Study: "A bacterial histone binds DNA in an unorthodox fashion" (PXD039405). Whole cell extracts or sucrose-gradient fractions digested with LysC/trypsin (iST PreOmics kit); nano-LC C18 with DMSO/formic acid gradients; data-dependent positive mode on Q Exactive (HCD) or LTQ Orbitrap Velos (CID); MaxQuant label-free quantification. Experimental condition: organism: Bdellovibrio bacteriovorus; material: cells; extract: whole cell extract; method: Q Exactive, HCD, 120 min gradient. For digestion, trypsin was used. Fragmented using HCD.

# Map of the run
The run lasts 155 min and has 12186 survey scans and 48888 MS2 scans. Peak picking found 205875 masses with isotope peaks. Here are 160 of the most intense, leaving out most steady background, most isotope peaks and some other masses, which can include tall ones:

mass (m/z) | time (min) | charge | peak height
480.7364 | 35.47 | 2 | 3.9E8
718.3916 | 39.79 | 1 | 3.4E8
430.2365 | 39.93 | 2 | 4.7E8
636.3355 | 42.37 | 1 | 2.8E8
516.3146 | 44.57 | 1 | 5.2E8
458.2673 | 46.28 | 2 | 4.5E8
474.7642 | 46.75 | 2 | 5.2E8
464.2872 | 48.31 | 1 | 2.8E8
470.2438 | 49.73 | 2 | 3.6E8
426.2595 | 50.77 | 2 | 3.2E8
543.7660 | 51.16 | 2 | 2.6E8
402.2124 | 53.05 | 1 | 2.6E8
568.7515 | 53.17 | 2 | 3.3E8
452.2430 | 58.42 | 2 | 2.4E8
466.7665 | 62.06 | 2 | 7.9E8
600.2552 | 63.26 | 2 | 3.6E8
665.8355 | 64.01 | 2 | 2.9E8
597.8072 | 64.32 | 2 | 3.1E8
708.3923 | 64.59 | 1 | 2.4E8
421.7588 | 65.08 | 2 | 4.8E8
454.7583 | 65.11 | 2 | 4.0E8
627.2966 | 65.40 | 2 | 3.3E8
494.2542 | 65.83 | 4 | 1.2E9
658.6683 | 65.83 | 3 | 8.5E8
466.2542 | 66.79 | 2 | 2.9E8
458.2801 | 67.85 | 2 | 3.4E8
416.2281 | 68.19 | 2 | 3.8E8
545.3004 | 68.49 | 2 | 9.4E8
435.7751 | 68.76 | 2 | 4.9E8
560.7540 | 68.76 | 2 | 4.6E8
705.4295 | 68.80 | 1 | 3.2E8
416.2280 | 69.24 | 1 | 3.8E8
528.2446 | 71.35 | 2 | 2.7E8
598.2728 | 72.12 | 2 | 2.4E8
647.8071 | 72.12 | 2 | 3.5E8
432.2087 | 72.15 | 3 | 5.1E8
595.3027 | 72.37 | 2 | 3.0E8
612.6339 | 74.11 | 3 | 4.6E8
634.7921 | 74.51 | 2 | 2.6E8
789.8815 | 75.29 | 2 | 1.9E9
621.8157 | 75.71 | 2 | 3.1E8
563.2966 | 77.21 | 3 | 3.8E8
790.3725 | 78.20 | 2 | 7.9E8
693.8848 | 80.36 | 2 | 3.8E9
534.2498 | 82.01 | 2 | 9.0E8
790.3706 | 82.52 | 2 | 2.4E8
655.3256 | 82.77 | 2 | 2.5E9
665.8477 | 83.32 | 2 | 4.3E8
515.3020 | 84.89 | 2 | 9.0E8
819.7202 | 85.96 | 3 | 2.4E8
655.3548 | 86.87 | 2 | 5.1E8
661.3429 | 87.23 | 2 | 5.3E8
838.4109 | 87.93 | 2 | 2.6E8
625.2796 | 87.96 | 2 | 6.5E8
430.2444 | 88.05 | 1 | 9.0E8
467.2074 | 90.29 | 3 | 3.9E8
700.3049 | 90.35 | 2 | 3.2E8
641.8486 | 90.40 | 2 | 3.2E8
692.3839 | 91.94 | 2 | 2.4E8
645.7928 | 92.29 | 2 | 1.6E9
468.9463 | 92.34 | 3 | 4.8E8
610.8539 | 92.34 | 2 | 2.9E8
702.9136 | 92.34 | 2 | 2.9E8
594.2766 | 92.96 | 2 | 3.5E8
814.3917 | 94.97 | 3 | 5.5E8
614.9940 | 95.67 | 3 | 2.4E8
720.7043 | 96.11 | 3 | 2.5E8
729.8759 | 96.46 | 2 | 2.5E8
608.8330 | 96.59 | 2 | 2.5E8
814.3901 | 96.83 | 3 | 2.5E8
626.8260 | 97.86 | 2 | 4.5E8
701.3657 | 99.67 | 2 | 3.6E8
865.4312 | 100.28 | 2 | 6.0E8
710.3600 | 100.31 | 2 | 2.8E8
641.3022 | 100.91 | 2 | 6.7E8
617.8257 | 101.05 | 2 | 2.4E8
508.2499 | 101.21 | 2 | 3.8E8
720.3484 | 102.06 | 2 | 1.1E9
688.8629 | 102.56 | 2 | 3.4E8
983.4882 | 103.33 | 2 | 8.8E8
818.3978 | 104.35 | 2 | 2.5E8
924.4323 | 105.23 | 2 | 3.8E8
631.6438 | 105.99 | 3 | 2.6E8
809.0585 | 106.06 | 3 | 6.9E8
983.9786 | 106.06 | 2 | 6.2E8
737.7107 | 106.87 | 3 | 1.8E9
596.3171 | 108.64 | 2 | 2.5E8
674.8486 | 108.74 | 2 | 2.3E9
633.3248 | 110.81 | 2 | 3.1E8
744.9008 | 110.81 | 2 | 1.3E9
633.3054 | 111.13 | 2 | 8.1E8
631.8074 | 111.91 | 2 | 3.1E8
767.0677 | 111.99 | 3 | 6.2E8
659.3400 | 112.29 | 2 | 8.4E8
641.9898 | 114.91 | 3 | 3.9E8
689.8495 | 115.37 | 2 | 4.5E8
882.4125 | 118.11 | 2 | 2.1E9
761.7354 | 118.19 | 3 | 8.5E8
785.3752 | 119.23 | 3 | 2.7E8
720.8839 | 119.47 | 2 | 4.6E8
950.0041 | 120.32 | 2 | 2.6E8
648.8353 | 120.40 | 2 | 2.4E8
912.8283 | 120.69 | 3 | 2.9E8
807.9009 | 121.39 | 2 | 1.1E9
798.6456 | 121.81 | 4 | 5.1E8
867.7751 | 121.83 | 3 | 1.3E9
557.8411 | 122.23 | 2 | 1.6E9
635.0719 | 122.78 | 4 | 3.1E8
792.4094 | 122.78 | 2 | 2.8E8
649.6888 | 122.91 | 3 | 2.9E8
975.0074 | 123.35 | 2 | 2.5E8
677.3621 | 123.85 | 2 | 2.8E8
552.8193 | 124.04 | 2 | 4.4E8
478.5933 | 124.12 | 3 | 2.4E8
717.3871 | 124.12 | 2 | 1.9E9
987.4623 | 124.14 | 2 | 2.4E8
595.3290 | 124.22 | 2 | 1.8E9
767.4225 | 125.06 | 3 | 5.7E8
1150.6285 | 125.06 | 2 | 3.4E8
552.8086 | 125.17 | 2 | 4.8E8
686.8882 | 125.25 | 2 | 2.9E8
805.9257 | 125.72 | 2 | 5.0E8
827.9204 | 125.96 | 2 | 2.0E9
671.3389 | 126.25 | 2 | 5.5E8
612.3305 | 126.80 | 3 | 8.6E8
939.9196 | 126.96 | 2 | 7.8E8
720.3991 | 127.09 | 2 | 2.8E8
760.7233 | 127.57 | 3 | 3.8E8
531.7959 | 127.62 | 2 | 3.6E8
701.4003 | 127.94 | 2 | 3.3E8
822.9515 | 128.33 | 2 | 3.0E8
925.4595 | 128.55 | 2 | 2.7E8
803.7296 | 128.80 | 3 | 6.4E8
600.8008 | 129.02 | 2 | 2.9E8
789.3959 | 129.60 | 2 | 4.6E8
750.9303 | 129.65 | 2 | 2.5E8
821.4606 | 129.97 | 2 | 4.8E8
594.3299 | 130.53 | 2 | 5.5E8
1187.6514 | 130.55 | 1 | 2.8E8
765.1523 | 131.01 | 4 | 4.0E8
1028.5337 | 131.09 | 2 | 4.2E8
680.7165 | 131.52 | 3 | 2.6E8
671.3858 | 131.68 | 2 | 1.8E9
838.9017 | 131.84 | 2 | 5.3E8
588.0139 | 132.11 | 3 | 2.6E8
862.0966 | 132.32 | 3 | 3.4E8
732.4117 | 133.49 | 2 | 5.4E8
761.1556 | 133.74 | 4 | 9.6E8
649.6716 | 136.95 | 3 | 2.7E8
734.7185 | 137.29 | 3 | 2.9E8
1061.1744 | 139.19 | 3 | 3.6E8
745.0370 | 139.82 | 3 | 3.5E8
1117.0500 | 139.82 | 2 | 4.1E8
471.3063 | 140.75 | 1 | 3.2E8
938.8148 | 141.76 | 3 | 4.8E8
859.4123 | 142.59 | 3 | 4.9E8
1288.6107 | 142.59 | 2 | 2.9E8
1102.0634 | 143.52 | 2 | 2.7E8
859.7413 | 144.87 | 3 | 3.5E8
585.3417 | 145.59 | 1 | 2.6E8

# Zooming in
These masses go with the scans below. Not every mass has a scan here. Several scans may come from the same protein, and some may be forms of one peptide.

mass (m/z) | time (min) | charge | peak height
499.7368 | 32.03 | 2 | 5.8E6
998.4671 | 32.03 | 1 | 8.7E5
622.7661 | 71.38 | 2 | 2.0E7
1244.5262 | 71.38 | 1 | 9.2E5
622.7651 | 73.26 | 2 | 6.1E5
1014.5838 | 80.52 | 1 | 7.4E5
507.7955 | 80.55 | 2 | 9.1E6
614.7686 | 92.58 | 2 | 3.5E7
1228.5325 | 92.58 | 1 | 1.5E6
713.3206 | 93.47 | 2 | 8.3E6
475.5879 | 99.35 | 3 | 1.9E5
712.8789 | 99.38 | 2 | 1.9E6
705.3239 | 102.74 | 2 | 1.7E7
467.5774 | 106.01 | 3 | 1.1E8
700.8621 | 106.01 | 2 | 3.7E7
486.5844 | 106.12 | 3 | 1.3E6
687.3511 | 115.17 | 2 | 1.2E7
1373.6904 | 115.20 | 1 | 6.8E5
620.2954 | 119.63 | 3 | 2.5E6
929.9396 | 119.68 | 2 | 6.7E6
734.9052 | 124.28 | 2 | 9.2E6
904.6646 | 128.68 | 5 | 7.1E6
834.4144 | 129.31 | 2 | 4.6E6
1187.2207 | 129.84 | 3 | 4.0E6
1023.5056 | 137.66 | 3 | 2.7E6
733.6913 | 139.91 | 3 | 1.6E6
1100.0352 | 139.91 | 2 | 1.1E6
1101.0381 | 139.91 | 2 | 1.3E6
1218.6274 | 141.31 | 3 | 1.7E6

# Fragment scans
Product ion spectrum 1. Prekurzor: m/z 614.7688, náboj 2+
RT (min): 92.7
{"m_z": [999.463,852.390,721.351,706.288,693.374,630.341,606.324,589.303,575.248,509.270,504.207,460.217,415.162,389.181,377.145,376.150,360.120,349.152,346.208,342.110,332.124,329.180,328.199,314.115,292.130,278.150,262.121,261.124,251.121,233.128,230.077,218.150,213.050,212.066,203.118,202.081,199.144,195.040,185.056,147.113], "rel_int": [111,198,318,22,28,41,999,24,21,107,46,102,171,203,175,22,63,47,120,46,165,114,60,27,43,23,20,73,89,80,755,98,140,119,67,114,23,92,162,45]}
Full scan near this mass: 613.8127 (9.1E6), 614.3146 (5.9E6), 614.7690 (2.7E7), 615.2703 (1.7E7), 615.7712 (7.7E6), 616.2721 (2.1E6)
Peak labels: 147.113 -> y(1), 202.081 -> a(2), 212.066 -> b(2)-H2O, 213.050 -> b(2)-NH3, 218.150 -> y(2), 230.077 -> b(2), 233.128 -> int. PY-CO, 261.124 -> int. PY, 262.121 -> int. NF, 292.130 -> int. YQ, 328.199 -> y(3)-H2O, 329.180 -> y(3)-NH3, 346.208 -> y(3), 349.152 -> a(3), 360.120 -> b(3)-NH3, 376.150 -> int. DPY, 377.145 -> b(3), 389.181 -> int. PYQ, 460.217 -> int. PYQA, 504.207 -> int. DPYQ, 509.270 -> y(4), 589.303 -> y(5)-NH3, 606.324 -> y(5), 721.351 -> y(6), 852.390 -> y(7), 999.463 -> y(8)
Candidates, best first: {"DNFMDPYQAK": 0.99}
Source protein: ATP-dependent Clp protease proteolytic subunit (clpP, Q6MH11)

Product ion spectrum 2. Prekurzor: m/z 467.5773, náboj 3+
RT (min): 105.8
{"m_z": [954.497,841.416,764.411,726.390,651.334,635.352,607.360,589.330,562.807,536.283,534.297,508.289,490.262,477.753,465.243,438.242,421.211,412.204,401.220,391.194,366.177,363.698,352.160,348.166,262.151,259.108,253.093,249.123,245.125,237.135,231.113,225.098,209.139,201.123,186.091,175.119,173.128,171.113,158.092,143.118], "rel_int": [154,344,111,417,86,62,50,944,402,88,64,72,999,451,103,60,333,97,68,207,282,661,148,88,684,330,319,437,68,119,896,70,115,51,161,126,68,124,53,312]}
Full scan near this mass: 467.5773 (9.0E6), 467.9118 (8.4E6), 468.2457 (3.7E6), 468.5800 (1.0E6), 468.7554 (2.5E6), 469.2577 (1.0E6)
Peak labels: 143.118 -> int. GL-CO, 158.092 -> y(1)-NH3, 171.113 -> int. GL, 175.119 -> y(1), 209.139 -> int. HV-CO, 225.098 -> int. DH-CO, 237.135 -> int. HV, 245.125 -> y(2)-NH3, 249.123 -> a(2), 253.093 -> int. DH, 259.108 -> b(2)-H2O, 262.151 -> y(2), 352.160 -> int. DHV, 363.698 -> y(6)^2, 366.177 -> int. LDH, 391.194 -> y(3), 412.204 -> y(7)-H2O^2, 421.211 -> y(7)^2, 465.243 -> int. LDHV, 477.753 -> y(8)^2, 490.262 -> y(4), 534.297 -> y(9)^2, 562.807 -> y(10)^2, 589.330 -> y(5), 726.390 -> y(6), 841.416 -> y(7), 954.497 -> y(8)
Candidates, best first: {"EFGLLDHVVESR": 0.70, "EFGLIDHVVESR": 0.25}
Source protein: ATP-dependent Clp protease proteolytic subunit (clpP, Q6MH11)

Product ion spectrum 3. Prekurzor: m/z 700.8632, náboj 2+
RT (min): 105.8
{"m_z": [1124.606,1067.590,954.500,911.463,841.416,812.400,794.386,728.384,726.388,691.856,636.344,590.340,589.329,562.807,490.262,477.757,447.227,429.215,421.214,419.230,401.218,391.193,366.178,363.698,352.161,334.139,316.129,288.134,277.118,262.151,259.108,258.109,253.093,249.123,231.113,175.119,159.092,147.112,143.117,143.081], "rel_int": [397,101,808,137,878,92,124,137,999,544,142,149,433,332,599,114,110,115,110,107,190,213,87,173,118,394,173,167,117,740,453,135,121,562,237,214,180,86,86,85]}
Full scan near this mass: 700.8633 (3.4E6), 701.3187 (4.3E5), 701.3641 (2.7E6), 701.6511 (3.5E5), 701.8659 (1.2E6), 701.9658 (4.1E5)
Peak labels: 175.119 -> y(1), 249.123 -> a(2), 253.093 -> int. DH, 259.108 -> b(2)-H2O, 262.151 -> y(2), 277.118 -> b(2), 316.129 -> b(3)-H2O, 334.139 -> b(3), 352.161 -> int. DHV, 363.698 -> y(6)^2, 366.178 -> int. LDH, 391.193 -> y(3), 419.230 -> a(4), 421.214 -> y(7)^2, 429.215 -> b(4)-H2O, 447.227 -> b(4), 477.757 -> y(8)^2, 490.262 -> y(4), 562.807 -> y(10)^2, 589.329 -> y(5), 636.344 -> y(11)^2, 691.856 -> prec-H2O^2, 726.388 -> y(6), 794.386 -> b(7)-H2O, 812.400 -> b(7), 841.416 -> y(7), 911.463 -> b(8), 954.500 -> y(8), 1067.590 -> y(9), 1124.606 -> y(10)
Candidates, best first: {"EFGLLDHVVESR": 0.70, "EFGLIDHVVESR": 0.25}
Source protein: ATP-dependent Clp protease proteolytic subunit (clpP, Q6MH11)

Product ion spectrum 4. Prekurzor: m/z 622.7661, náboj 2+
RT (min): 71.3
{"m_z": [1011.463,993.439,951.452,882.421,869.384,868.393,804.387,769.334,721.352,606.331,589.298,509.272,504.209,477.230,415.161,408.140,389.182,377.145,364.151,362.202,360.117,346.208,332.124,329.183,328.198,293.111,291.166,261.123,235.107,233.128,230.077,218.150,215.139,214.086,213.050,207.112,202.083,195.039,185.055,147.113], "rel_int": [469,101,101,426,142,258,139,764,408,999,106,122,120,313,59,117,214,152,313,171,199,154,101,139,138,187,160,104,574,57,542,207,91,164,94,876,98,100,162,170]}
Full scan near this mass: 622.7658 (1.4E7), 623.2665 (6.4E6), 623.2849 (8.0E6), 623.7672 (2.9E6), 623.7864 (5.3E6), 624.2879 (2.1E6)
Against scan 1, the neutral mass is about 15.99 Da heavier. Shared peaks include scan 1's b(2), b(3), y(1), y(2), y(3), y(4) and y(6). Moved by the same mass: that scan's y(7) to 868.393.
Peak labels: 147.113 -> y(1), 202.083 -> a(2), 213.050 -> b(2)-NH3, 218.150 -> y(2), 230.077 -> b(2), 328.198 -> y(3)-H2O, 329.183 -> y(3)-NH3, 346.208 -> y(3), 360.117 -> b(3)-NH3, 377.145 -> b(3), 389.182 -> int. PYQ, 504.209 -> int. DPYQ, 509.272 -> y(4), 589.298 -> y(5)-NH3, 721.352 -> y(6), 804.387 -> y(7)-CH4SO, 868.393 -> y(7), 951.452 -> y(8)-CH4SO
Candidates, best first: {"DNFM[+15.9949]DPYQAK": 0.99}
Source protein: ATP-dependent Clp protease proteolytic subunit (clpP, Q6MH11)
Further peaks fit a co-eluting peptide: AYEIYEDASGK/2 at m/z 623.29, with 235.107 -> b(2), 291.166 -> y(3), 362.202 -> y(4), 364.151 -> b(3), 477.230 -> y(5), 769.334 -> y(7), 882.421 -> y(8), 1011.463 -> y(9)

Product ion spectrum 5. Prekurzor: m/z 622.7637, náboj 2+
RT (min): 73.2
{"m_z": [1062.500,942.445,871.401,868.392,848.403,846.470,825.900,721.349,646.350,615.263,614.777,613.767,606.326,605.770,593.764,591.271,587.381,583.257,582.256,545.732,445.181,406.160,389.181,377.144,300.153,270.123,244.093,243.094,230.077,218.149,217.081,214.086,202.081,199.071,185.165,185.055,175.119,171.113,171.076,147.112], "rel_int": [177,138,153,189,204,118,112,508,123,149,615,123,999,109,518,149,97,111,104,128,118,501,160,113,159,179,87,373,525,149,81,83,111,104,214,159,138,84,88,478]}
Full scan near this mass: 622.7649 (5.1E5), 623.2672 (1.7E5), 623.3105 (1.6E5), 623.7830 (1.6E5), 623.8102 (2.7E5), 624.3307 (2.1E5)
Same precursor as scan 4, but 2 min later. Recurring here: that scan's b(2), b(3), y(1), y(2), y(6) and y(7).
Peak labels: 147.112 -> y(1), 202.081 -> a(2), 218.149 -> y(2), 230.077 -> b(2), 377.144 -> b(3), 389.181 -> int. PYQ, 606.326 -> y(5), 721.349 -> y(6), 868.392 -> y(7)
Candidates, best first: {"DNFM[+15.9949]DPYQAK": 0.99}
Source protein: ATP-dependent Clp protease proteolytic subunit (clpP, Q6MH11)

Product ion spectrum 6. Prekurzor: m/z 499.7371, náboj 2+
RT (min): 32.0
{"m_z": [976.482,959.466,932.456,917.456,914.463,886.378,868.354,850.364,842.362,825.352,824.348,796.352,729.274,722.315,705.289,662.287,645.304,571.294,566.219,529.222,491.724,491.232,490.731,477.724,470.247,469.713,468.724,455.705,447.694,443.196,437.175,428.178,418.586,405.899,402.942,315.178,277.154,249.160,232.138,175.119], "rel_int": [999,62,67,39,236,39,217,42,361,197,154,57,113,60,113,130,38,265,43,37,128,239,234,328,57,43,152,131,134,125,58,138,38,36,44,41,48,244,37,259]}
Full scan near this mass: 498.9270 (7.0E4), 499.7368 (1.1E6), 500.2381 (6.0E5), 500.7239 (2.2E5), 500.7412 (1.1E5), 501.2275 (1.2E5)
Peak labels: 175.119 -> y(1), 232.138 -> y(2), 249.160 -> a(2), 277.154 -> b(2), 315.178 -> y(3)-H2O, 428.178 -> b(3), 443.196 -> y(7)^2, 470.247 -> y(4), 490.731 -> prec-H2O^2, 491.232 -> prec-NH3^2, 529.222 -> b(4), 571.294 -> y(5), 705.289 -> y(6)-NH3, 722.315 -> y(6), 796.352 -> a(7), 824.348 -> b(7), 868.354 -> y(7)-NH3
Candidates, best first: {"IYETHTGR + a sodium ion in place of a proton (+21.982 Da) (site open)": 0.90}
Source protein: ATP-dependent Clp protease proteolytic subunit (clpP, Q6MH11)

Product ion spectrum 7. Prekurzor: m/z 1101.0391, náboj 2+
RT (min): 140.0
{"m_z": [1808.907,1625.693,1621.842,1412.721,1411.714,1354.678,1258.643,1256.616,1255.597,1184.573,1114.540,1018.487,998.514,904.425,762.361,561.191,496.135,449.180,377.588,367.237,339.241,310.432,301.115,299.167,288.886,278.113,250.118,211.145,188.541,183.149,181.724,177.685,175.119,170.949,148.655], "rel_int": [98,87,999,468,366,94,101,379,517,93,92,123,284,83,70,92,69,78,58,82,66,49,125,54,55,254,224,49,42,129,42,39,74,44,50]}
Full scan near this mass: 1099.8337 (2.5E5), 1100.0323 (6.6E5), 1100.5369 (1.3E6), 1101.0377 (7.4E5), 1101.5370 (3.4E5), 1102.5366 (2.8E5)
Peak labels: 175.119 -> y(1), 183.149 -> int. PI-CO, 211.145 -> int. PI, 250.118 -> a(2), 278.113 -> b(2), 301.115 -> int. NGE, 449.180 -> b(4), 561.191 -> b(5)-NH3, 998.514 -> y(8), 1184.573 -> y(10), 1255.597 -> y(11), 1354.678 -> y(12), 1411.714 -> y(13), 1412.721 -> y(13) M+1, 1621.842 -> y(15)
Candidates, best first: {"NYNGEPIGVAADSIFLMMTR via the M+2 peak": 0.90}
Source protein: Uncharacterized protein (Bd0150, Q6MRD7)

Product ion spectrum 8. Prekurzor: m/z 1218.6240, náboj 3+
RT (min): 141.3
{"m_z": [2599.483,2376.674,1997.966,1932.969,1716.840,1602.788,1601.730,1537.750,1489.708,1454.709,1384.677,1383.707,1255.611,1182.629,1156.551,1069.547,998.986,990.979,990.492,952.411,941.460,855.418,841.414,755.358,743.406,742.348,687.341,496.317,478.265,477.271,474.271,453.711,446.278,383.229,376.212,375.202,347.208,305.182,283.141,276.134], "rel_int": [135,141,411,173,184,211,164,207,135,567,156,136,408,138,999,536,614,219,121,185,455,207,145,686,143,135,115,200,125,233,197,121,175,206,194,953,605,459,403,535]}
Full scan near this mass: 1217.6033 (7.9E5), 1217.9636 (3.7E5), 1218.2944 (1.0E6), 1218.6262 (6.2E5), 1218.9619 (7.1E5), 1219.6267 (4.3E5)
Peak labels: none
Candidates, best first: no peptide assigned

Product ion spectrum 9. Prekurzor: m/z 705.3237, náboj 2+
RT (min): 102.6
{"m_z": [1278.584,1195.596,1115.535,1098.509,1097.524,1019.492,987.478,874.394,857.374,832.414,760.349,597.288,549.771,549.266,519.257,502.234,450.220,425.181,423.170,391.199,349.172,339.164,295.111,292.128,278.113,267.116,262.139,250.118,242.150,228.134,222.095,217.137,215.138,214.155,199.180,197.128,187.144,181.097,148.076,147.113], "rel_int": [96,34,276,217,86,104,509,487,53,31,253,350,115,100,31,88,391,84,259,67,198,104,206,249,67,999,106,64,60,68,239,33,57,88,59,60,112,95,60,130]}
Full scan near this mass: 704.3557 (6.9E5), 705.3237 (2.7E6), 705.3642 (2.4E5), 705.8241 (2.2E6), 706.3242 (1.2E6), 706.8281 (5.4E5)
Peak labels: 147.113 -> y(1), 214.155 -> int. QI-CO, 228.134 -> int. IN, 242.150 -> int. QI, 250.118 -> int. NY-CO, 262.139 -> y(2), 267.116 -> a(2), 278.113 -> int. NY, 292.128 -> int. YQ, 295.111 -> b(2), 349.172 -> y(3), 391.199 -> int. INY, 423.170 -> b(3), 425.181 -> int. NYF, 450.220 -> y(4), 519.257 -> int. YQIN, 549.266 -> y(9)-H2O^2, 549.771 -> y(9)-H2O^2 M+1, 597.288 -> y(5), 760.349 -> y(6), 857.374 -> y(7)-NH3, 874.394 -> y(7), 987.478 -> y(8), 1097.524 -> y(9)-H2O, 1098.509 -> y(9)-NH3, 1115.535 -> y(9)
Candidates, best first: {"MYQINYFTSDK": 0.99}
Source protein: Prepilin-type N-terminal cleavage/methylation domain-containing protein (Bd2725, Q6MJP5)

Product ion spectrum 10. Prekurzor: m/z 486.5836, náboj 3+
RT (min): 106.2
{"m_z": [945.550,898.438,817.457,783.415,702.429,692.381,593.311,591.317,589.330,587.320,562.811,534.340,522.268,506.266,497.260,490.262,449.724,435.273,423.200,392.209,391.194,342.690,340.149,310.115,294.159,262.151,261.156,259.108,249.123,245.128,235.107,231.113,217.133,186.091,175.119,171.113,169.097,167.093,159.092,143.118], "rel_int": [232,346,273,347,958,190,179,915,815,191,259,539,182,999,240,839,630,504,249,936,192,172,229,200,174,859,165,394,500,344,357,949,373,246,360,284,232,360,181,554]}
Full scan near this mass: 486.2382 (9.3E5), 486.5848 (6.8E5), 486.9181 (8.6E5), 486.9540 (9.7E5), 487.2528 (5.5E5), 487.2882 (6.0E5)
Peak labels: 143.118 -> int. GL-CO, 171.113 -> int. GL, 175.119 -> y(1), 245.128 -> y(2)-NH3, 249.123 -> a(2), 259.108 -> b(2)-H2O, 262.151 -> y(2), 294.159 -> int. H[+57.0215]V, 310.115 -> int. DH[+57.0215], 391.194 -> y(3), 392.209 -> y(6)^2, 423.200 -> int. LDH[+57.0215], 449.724 -> y(7)^2, 490.262 -> y(4), 497.260 -> y(8)-H2O^2, 506.266 -> y(8)^2, 522.268 -> int. LDH[+57.0215]V, 562.811 -> y(9)^2, 589.330 -> y(5), 591.317 -> y(10)^2, 783.415 -> y(6), 898.438 -> y(7)
Candidates, best first: {"EFGLLDH[+57.0215]VVESR": 0.65, "EFGLIDH[+57.0215]VVESR": 0.25}
Source protein: ATP-dependent Clp protease proteolytic subunit (clpP, Q6MH11)

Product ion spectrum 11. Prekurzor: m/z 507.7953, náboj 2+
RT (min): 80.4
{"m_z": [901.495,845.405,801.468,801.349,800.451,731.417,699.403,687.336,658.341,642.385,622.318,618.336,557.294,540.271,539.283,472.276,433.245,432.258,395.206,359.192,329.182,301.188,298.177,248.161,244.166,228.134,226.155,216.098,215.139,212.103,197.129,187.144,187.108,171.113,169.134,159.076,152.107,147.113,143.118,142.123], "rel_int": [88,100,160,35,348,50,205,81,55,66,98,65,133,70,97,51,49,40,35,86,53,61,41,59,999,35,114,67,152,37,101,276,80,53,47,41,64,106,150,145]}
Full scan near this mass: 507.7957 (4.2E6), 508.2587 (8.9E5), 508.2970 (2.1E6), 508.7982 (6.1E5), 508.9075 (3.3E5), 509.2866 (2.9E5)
Peak labels: 143.118 -> int. GL-CO, 147.113 -> y(1), 159.076 -> int. TG, 171.113 -> int. GL, 187.144 -> a(2), 197.129 -> b(2)-H2O, 215.139 -> b(2), 216.098 -> int. TGG, 226.155 -> y(2)-H2O, 228.134 -> int. GGL, 244.166 -> y(2), 298.177 -> b(3)-H2O, 329.182 -> int. TGGL, 359.192 -> y(3), 472.276 -> y(4), 642.385 -> y(6), 699.403 -> y(7), 800.451 -> y(8), 901.495 -> y(9)
Candidates, best first: {"LTTGGLLDPK": 0.99}
Source protein: Uncharacterized protein (Bd0150, Q6MRD7)

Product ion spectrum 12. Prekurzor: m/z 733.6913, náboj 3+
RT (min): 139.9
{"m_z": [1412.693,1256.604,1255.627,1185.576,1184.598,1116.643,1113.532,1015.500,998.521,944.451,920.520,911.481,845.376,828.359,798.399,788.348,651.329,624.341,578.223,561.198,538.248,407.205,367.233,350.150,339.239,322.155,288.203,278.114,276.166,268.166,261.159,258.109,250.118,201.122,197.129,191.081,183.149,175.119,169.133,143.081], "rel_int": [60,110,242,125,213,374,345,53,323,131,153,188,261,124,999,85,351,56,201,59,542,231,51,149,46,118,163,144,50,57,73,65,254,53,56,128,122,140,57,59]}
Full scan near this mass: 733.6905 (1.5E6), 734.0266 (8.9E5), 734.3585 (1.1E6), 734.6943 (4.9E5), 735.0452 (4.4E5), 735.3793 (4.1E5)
Peak labels: 143.081 -> int. AA, 175.119 -> y(1), 201.122 -> int. SI, 250.118 -> a(2), 258.109 -> int. AAD, 261.159 -> int. IF, 268.166 -> int. PIG, 276.166 -> y(2), 278.114 -> b(2), 367.233 -> int. PIGV, 407.205 -> y(3), 538.248 -> y(4), 561.198 -> b(5)-NH3, 578.223 -> b(5), 651.329 -> y(5), 788.348 -> b(7), 798.399 -> y(6), 828.359 -> b(8)-NH3, 845.376 -> b(8), 911.481 -> y(7), 944.451 -> b(9), 998.521 -> y(8), 1015.500 -> b(10), 1113.532 -> y(9), 1184.598 -> y(10), 1255.627 -> y(11)
Candidates, best first: {"NYNGEPIGVAADSIFLMMTR": 0.99}
Source protein: Uncharacterized protein (Bd0150, Q6MRD7)

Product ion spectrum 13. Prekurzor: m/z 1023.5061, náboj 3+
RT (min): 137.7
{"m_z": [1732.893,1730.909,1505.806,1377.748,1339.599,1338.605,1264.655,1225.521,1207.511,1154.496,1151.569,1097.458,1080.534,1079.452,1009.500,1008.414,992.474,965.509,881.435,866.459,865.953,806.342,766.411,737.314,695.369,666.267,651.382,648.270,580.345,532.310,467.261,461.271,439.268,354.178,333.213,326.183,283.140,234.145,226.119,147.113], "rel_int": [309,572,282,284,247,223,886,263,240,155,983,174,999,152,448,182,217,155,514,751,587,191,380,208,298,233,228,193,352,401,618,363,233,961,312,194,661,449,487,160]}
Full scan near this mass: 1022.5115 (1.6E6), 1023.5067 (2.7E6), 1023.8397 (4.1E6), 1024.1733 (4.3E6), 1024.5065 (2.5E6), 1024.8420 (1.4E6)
Peak labels: 147.113 -> y(1), 226.119 -> int. PQ, 234.145 -> y(2), 283.140 -> int. PQG, 333.213 -> y(3), 354.178 -> int. PQGA, 461.271 -> y(4), 467.261 -> int. PQGAI, 532.310 -> y(5), 580.345 -> int. PQGAIL, 648.270 -> b(7)-H2O, 666.267 -> b(7), 695.369 -> y(6), 737.314 -> b(8), 766.411 -> y(7), 806.342 -> b(9)-H2O, 865.953 -> y(17)^2, 866.459 -> y(17)^2 M+1, 881.435 -> y(8), 992.474 -> y(9)-NH3, 1008.414 -> b(11)-H2O, 1009.500 -> y(9), 1079.452 -> b(12)-H2O, 1080.534 -> y(10), 1097.458 -> b(12), 1151.569 -> y(11), 1207.511 -> b(14)-H2O, 1225.521 -> b(14), 1264.655 -> y(12), 1338.605 -> b(15), 1339.599 -> b(15) M+1, 1377.748 -> y(13), 1505.806 -> y(15), 1730.909 -> y(17)
Candidates, best first: {"ASDFSSAASMAAAGIPQGAILAAQDAYAQVSK": 0.99}
Source protein: Uncharacterized protein (Bd0150, Q6MRD7)

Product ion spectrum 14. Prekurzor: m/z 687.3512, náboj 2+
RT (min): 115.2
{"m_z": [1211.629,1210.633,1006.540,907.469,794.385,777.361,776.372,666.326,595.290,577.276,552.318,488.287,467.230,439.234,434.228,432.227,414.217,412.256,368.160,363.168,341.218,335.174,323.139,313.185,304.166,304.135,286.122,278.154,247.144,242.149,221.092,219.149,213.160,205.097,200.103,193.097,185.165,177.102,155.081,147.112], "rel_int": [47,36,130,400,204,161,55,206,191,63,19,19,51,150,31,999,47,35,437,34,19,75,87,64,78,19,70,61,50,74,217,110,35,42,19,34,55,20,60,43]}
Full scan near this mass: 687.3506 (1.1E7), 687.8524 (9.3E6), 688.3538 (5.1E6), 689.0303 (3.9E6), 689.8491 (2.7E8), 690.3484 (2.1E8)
Peak labels: 147.112 -> y(1), 155.081 -> int. PG, 177.102 -> int. GF-CO, 185.165 -> int. VI-CO, 193.097 -> a(2), 200.103 -> int. QA, 205.097 -> int. GF, 213.160 -> int. VI, 219.149 -> int. FV-CO, 221.092 -> b(2), 242.149 -> int. IQ, 247.144 -> int. FV, 278.154 -> y(2), 286.122 -> int. PGM, 304.166 -> int. GFV, 313.185 -> int. IQA, 335.174 -> y(3), 341.218 -> int. VIQ, 363.168 -> int. QAY, 368.160 -> b(3), 412.256 -> int. VIQA, 414.217 -> y(4)-H2O, 432.227 -> y(4), 439.234 -> a(4), 467.230 -> b(4), 488.287 -> int. FVIQ, 595.290 -> y(5), 666.326 -> y(6), 777.361 -> y(7)-NH3, 794.385 -> y(7), 907.469 -> y(8), 1006.540 -> y(9), 1210.633 -> y(11), 1211.629 -> y(11) M+1
Candidates, best first: {"YGFVIQAYPGMK": 0.99}
Source protein: Prepilin-type N-terminal cleavage/methylation domain-containing protein (Bd2725, Q6MJP5)

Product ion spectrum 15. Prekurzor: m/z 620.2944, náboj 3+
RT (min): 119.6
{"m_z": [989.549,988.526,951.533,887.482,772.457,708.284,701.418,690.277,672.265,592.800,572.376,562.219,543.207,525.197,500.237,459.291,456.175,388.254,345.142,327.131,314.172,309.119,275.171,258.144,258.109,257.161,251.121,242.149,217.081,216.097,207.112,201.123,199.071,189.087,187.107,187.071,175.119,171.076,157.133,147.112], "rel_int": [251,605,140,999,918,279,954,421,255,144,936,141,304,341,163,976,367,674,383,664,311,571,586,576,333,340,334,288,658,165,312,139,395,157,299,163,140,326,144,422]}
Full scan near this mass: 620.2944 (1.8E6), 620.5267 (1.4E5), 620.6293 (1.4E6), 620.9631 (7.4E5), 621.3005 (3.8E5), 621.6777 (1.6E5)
Peak labels: 147.112 -> y(1), 187.071 -> int. DA, 189.087 -> a(2), 199.071 -> b(2)-H2O, 216.097 -> int. SQ, 217.081 -> b(2), 242.149 -> int. LQ, 257.161 -> y(2)-H2O, 258.109 -> int. QE, 258.144 -> y(2)-NH3, 275.171 -> y(2), 314.172 -> int. AEL, 327.131 -> b(3)-H2O, 345.142 -> b(3), 388.254 -> y(3), 456.175 -> b(4)-H2O, 459.291 -> y(4), 543.207 -> b(5)-H2O, 572.376 -> y(5), 690.277 -> b(6)-H2O, 701.418 -> y(6), 708.284 -> b(6), 772.457 -> y(7), 887.482 -> y(8), 988.526 -> y(9)
Candidates, best first: {"ESQESFYTDAELALQK": 0.99}
Source protein: Uncharacterized protein (Bd0150, Q6MRD7)

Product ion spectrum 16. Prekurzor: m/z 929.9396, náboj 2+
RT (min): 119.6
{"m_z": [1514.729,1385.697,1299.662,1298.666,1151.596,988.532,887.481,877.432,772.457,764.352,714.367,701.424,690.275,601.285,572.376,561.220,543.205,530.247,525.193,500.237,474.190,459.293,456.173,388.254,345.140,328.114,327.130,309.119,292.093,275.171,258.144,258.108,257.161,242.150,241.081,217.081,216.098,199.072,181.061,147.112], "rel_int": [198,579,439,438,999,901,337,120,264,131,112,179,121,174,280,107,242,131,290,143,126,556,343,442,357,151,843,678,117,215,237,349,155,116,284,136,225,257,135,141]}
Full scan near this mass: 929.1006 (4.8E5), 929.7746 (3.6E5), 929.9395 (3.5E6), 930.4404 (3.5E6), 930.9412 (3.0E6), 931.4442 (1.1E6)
The same neutral mass as scan 15, in a different charge state and at about the same time. Shared peaks include that scan's y(2), y(3), y(4), y(5), y(6), y(7), y(8) and y(9).
Peak labels: 147.112 -> y(1), 199.072 -> b(2)-H2O, 216.098 -> int. SQ, 217.081 -> b(2), 242.150 -> int. LQ, 257.161 -> y(2)-H2O, 258.108 -> int. QE, 258.144 -> y(2)-NH3, 275.171 -> y(2), 327.130 -> b(3)-H2O, 328.114 -> b(3)-NH3, 345.140 -> b(3), 388.254 -> y(3), 456.173 -> b(4)-H2O, 459.293 -> y(4), 474.190 -> b(4), 543.205 -> b(5)-H2O, 561.220 -> b(5), 572.376 -> y(5), 690.275 -> b(6)-H2O, 701.424 -> y(6), 772.457 -> y(7), 887.481 -> y(8), 988.532 -> y(9), 1151.596 -> y(10), 1298.666 -> y(11), 1299.662 -> y(11) M+1, 1385.697 -> y(12), 1514.729 -> y(13)
Candidates, best first: {"ESQESFYTDAELALQK": 0.99}
Source protein: Uncharacterized protein (Bd0150, Q6MRD7)

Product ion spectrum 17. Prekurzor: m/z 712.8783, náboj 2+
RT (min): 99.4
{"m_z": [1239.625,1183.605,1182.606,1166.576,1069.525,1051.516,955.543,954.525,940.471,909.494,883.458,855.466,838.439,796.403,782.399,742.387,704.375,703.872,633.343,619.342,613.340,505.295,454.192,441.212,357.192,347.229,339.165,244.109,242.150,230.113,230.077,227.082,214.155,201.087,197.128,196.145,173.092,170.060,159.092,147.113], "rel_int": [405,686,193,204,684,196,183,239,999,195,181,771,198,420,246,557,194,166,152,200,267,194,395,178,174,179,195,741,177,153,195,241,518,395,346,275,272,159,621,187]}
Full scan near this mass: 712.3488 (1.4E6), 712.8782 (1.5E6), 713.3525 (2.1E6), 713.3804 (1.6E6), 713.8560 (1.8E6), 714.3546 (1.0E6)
Peak labels: 214.155 -> a(2), 230.113 -> y(2), 242.150 -> b(2), 339.165 -> b(3)-NH3, 454.192 -> b(4)-NH3, 613.340 -> y(5), 703.872 -> prec-H2O^2, 704.375 -> prec-H2O^2 M+1, 742.387 -> y(6), 838.439 -> y(7)-NH3, 855.466 -> y(7), 1166.576 -> y(10)-NH3, 1183.605 -> y(10)
Candidates, best first: {"QINDVIENIRPN": 0.99}
Source protein: Prepilin-type N-terminal cleavage/methylation domain-containing protein (Bd2725, Q6MJP5)

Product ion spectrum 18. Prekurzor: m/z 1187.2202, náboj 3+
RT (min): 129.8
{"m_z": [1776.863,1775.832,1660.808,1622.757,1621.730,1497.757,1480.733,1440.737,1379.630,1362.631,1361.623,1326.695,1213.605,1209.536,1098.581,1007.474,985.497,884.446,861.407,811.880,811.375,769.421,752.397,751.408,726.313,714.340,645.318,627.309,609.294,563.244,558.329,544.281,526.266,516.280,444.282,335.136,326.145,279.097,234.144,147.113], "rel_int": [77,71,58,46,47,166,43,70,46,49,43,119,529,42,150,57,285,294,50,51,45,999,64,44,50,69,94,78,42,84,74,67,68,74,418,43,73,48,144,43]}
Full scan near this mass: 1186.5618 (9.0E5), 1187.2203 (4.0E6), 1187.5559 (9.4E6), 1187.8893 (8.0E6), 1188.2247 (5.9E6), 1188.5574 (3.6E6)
Peak labels: 147.113 -> y(1), 234.144 -> y(2), 279.097 -> int. YD, 326.145 -> int. PNN, 335.136 -> int. YGN, 444.282 -> y(4), 516.280 -> a(7), 526.266 -> b(7)-H2O, 544.281 -> b(7), 558.329 -> y(5), 627.309 -> b(8)-H2O, 645.318 -> b(8), 714.340 -> b(9)-H2O, 751.408 -> y(7)-H2O, 752.397 -> y(7)-NH3, 769.421 -> y(7), 861.407 -> b(10)-H2O, 884.446 -> y(8), 985.497 -> y(9), 1007.474 -> b(11), 1098.581 -> y(10), 1209.536 -> b(13), 1213.605 -> y(11), 1326.695 -> y(12), 1361.623 -> b(15)-H2O, 1362.631 -> b(15)-NH3, 1379.630 -> b(15), 1440.737 -> y(13), 1480.733 -> y(14)-NH3, 1497.757 -> y(14), 1621.730 -> b(18), 1660.808 -> y(15), 1775.832 -> y(16)
Candidates, best first: {"AAGSSGLTSFQSDGLGNAYDYGNIDLTDPNNPLSK": 0.99}
Source protein: Uncharacterized protein (Bd0150, Q6MRD7)

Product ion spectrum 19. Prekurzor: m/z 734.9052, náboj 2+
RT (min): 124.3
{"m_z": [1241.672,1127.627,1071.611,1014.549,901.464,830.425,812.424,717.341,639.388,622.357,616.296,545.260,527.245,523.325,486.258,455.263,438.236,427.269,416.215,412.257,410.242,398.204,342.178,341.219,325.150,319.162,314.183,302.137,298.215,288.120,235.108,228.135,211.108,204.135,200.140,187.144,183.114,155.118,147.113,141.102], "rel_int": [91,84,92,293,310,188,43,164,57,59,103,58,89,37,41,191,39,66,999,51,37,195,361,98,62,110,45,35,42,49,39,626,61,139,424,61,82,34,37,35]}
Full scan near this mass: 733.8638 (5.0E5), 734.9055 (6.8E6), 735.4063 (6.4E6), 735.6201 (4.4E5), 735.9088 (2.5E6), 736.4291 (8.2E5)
Peak labels: none
Candidates, best first: no peptide assigned

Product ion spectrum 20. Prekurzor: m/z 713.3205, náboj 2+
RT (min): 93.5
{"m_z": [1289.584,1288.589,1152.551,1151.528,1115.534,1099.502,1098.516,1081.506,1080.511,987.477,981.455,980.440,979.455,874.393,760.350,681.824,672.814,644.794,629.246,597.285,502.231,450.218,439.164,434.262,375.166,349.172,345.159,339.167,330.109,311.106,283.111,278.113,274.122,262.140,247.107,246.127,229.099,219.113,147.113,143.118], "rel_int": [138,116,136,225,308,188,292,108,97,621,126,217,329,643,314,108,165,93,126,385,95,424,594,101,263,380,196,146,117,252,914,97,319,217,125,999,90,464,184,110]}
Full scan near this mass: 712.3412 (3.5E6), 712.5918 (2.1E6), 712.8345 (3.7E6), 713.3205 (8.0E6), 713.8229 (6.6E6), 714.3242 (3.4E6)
Relative to scan 9, this peptide measures about 15.99 Da heavier. Shared peaks include scan 9's y(2), y(3), y(4), y(5), y(6), y(7), y(8) and y(9). Moved by the same mass: scan 9's b(2) to 311.106, b(3) to 439.164.
Peak labels: 147.113 -> y(1), 247.107 -> b(2)-CH4SO, 262.140 -> y(2), 278.113 -> int. NY, 283.111 -> a(2), 311.106 -> b(2), 349.172 -> y(3), 375.166 -> b(3)-CH4SO, 439.164 -> b(3), 450.218 -> y(4), 597.285 -> y(5), 760.350 -> y(6), 874.393 -> y(7), 987.477 -> y(8), 1098.516 -> y(9)-NH3, 1115.534 -> y(9)
Candidates, best first: {"M[+15.9949]YQINYFTSDK": 0.99}
Source protein: Prepilin-type N-terminal cleavage/methylation domain-containing protein (Bd2725, Q6MJP5)
Further peaks fit a co-eluting peptide: C[+57.0215]IATPDMMATVSK/2 at m/z 712.83, with 274.122 -> b(2), 345.159 -> b(3), 434.262 -> y(4), 979.455 -> y(9), 1080.511 -> y(10)

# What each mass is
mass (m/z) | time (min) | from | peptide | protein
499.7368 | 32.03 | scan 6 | IYETHTGR with a sodium ion in place of a proton (+21.982 Da) (unlocalised) | clpP
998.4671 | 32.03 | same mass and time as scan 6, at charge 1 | IYETHTGR and a sodium ion in place of a proton (+21.982 Da), position not fixed by the fragments | clpP
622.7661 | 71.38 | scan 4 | DNFM[+15.9949]DPYQAK | clpP
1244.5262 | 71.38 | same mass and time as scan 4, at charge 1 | DNFM[+15.9949]DPYQAK | clpP
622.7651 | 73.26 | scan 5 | DNFM[+15.9949]DPYQAK | clpP
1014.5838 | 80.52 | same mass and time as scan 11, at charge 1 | LTTGGLLDPK | Uncharacterized protein (Q6MRD7)
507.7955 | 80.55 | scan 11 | LTTGGLLDPK | Uncharacterized protein (Q6MRD7)
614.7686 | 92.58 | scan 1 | DNFMDPYQAK | clpP
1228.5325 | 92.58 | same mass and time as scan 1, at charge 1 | DNFMDPYQAK | clpP
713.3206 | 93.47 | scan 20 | M[+15.9949]YQINYFTSDK | Prepilin-type N-terminal cleavage/methylation domain-containing protein (Q6MJP5)
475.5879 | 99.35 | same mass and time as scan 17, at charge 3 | QINDVIENIRPN | Prepilin-type N-terminal cleavage/methylation domain-containing protein (Q6MJP5)
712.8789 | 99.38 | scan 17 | QINDVIENIRPN | Prepilin-type N-terminal cleavage/methylation domain-containing protein (Q6MJP5)
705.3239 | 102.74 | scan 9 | MYQINYFTSDK | Prepilin-type N-terminal cleavage/methylation domain-containing protein (Q6MJP5)
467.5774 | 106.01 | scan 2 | EFGLLDHVVESR (I or L uncertain) | clpP
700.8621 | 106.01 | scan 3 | EFGLLDHVVESR (I or L uncertain) | clpP
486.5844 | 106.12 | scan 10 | EFGLLDH[+57.0215]VVESR (I or L uncertain) | clpP
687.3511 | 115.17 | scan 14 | YGFVIQAYPGMK | Prepilin-type N-terminal cleavage/methylation domain-containing protein (Q6MJP5)
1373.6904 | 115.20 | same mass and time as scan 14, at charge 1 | YGFVIQAYPGMK | Prepilin-type N-terminal cleavage/methylation domain-containing protein (Q6MJP5)
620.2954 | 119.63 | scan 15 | ESQESFYTDAELALQK | Uncharacterized protein (Q6MRD7)
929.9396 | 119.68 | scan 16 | ESQESFYTDAELALQK | Uncharacterized protein (Q6MRD7)
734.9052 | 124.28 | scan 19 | unknown | -
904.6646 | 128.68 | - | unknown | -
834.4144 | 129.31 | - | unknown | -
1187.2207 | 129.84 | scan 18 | AAGSSGLTSFQSDGLGNAYDYGNIDLTDPNNPLSK | Uncharacterized protein (Q6MRD7)
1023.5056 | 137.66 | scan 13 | ASDFSSAASMAAAGIPQGAILAAQDAYAQVSK | Uncharacterized protein (Q6MRD7)
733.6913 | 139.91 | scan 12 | NYNGEPIGVAADSIFLMMTR | Uncharacterized protein (Q6MRD7)
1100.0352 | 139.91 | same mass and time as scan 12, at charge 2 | NYNGEPIGVAADSIFLMMTR | Uncharacterized protein (Q6MRD7)
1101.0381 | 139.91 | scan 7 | NYNGEPIGVAADSIFLMMTR via the M+2 peak | Uncharacterized protein (Q6MRD7)
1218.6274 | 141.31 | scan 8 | unknown | -

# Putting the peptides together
- Scans 1, 2, 3, 4, 5, 6 and 10: 3 peptides of ATP-dependent Clp protease proteolytic subunit (clpP, Q6MH11). These scans cover residues 167-174 and 186-207 of its 212 residues.
- Scans 7, 11, 12, 13, 15, 16 and 18: 5 peptides of Uncharacterized protein (Bd0150, Q6MRD7). These scans cover residues 123-157, 171-180, 194-225, 296-315 and 321-336 of its 336 residues.
- Scans 9, 14, 17 and 20: 3 peptides of Prepilin-type N-terminal cleavage/methylation domain-containing protein (Bd2725, Q6MJP5). These scans cover residues 53-64, 67-77 and 110-121 of its 162 residues.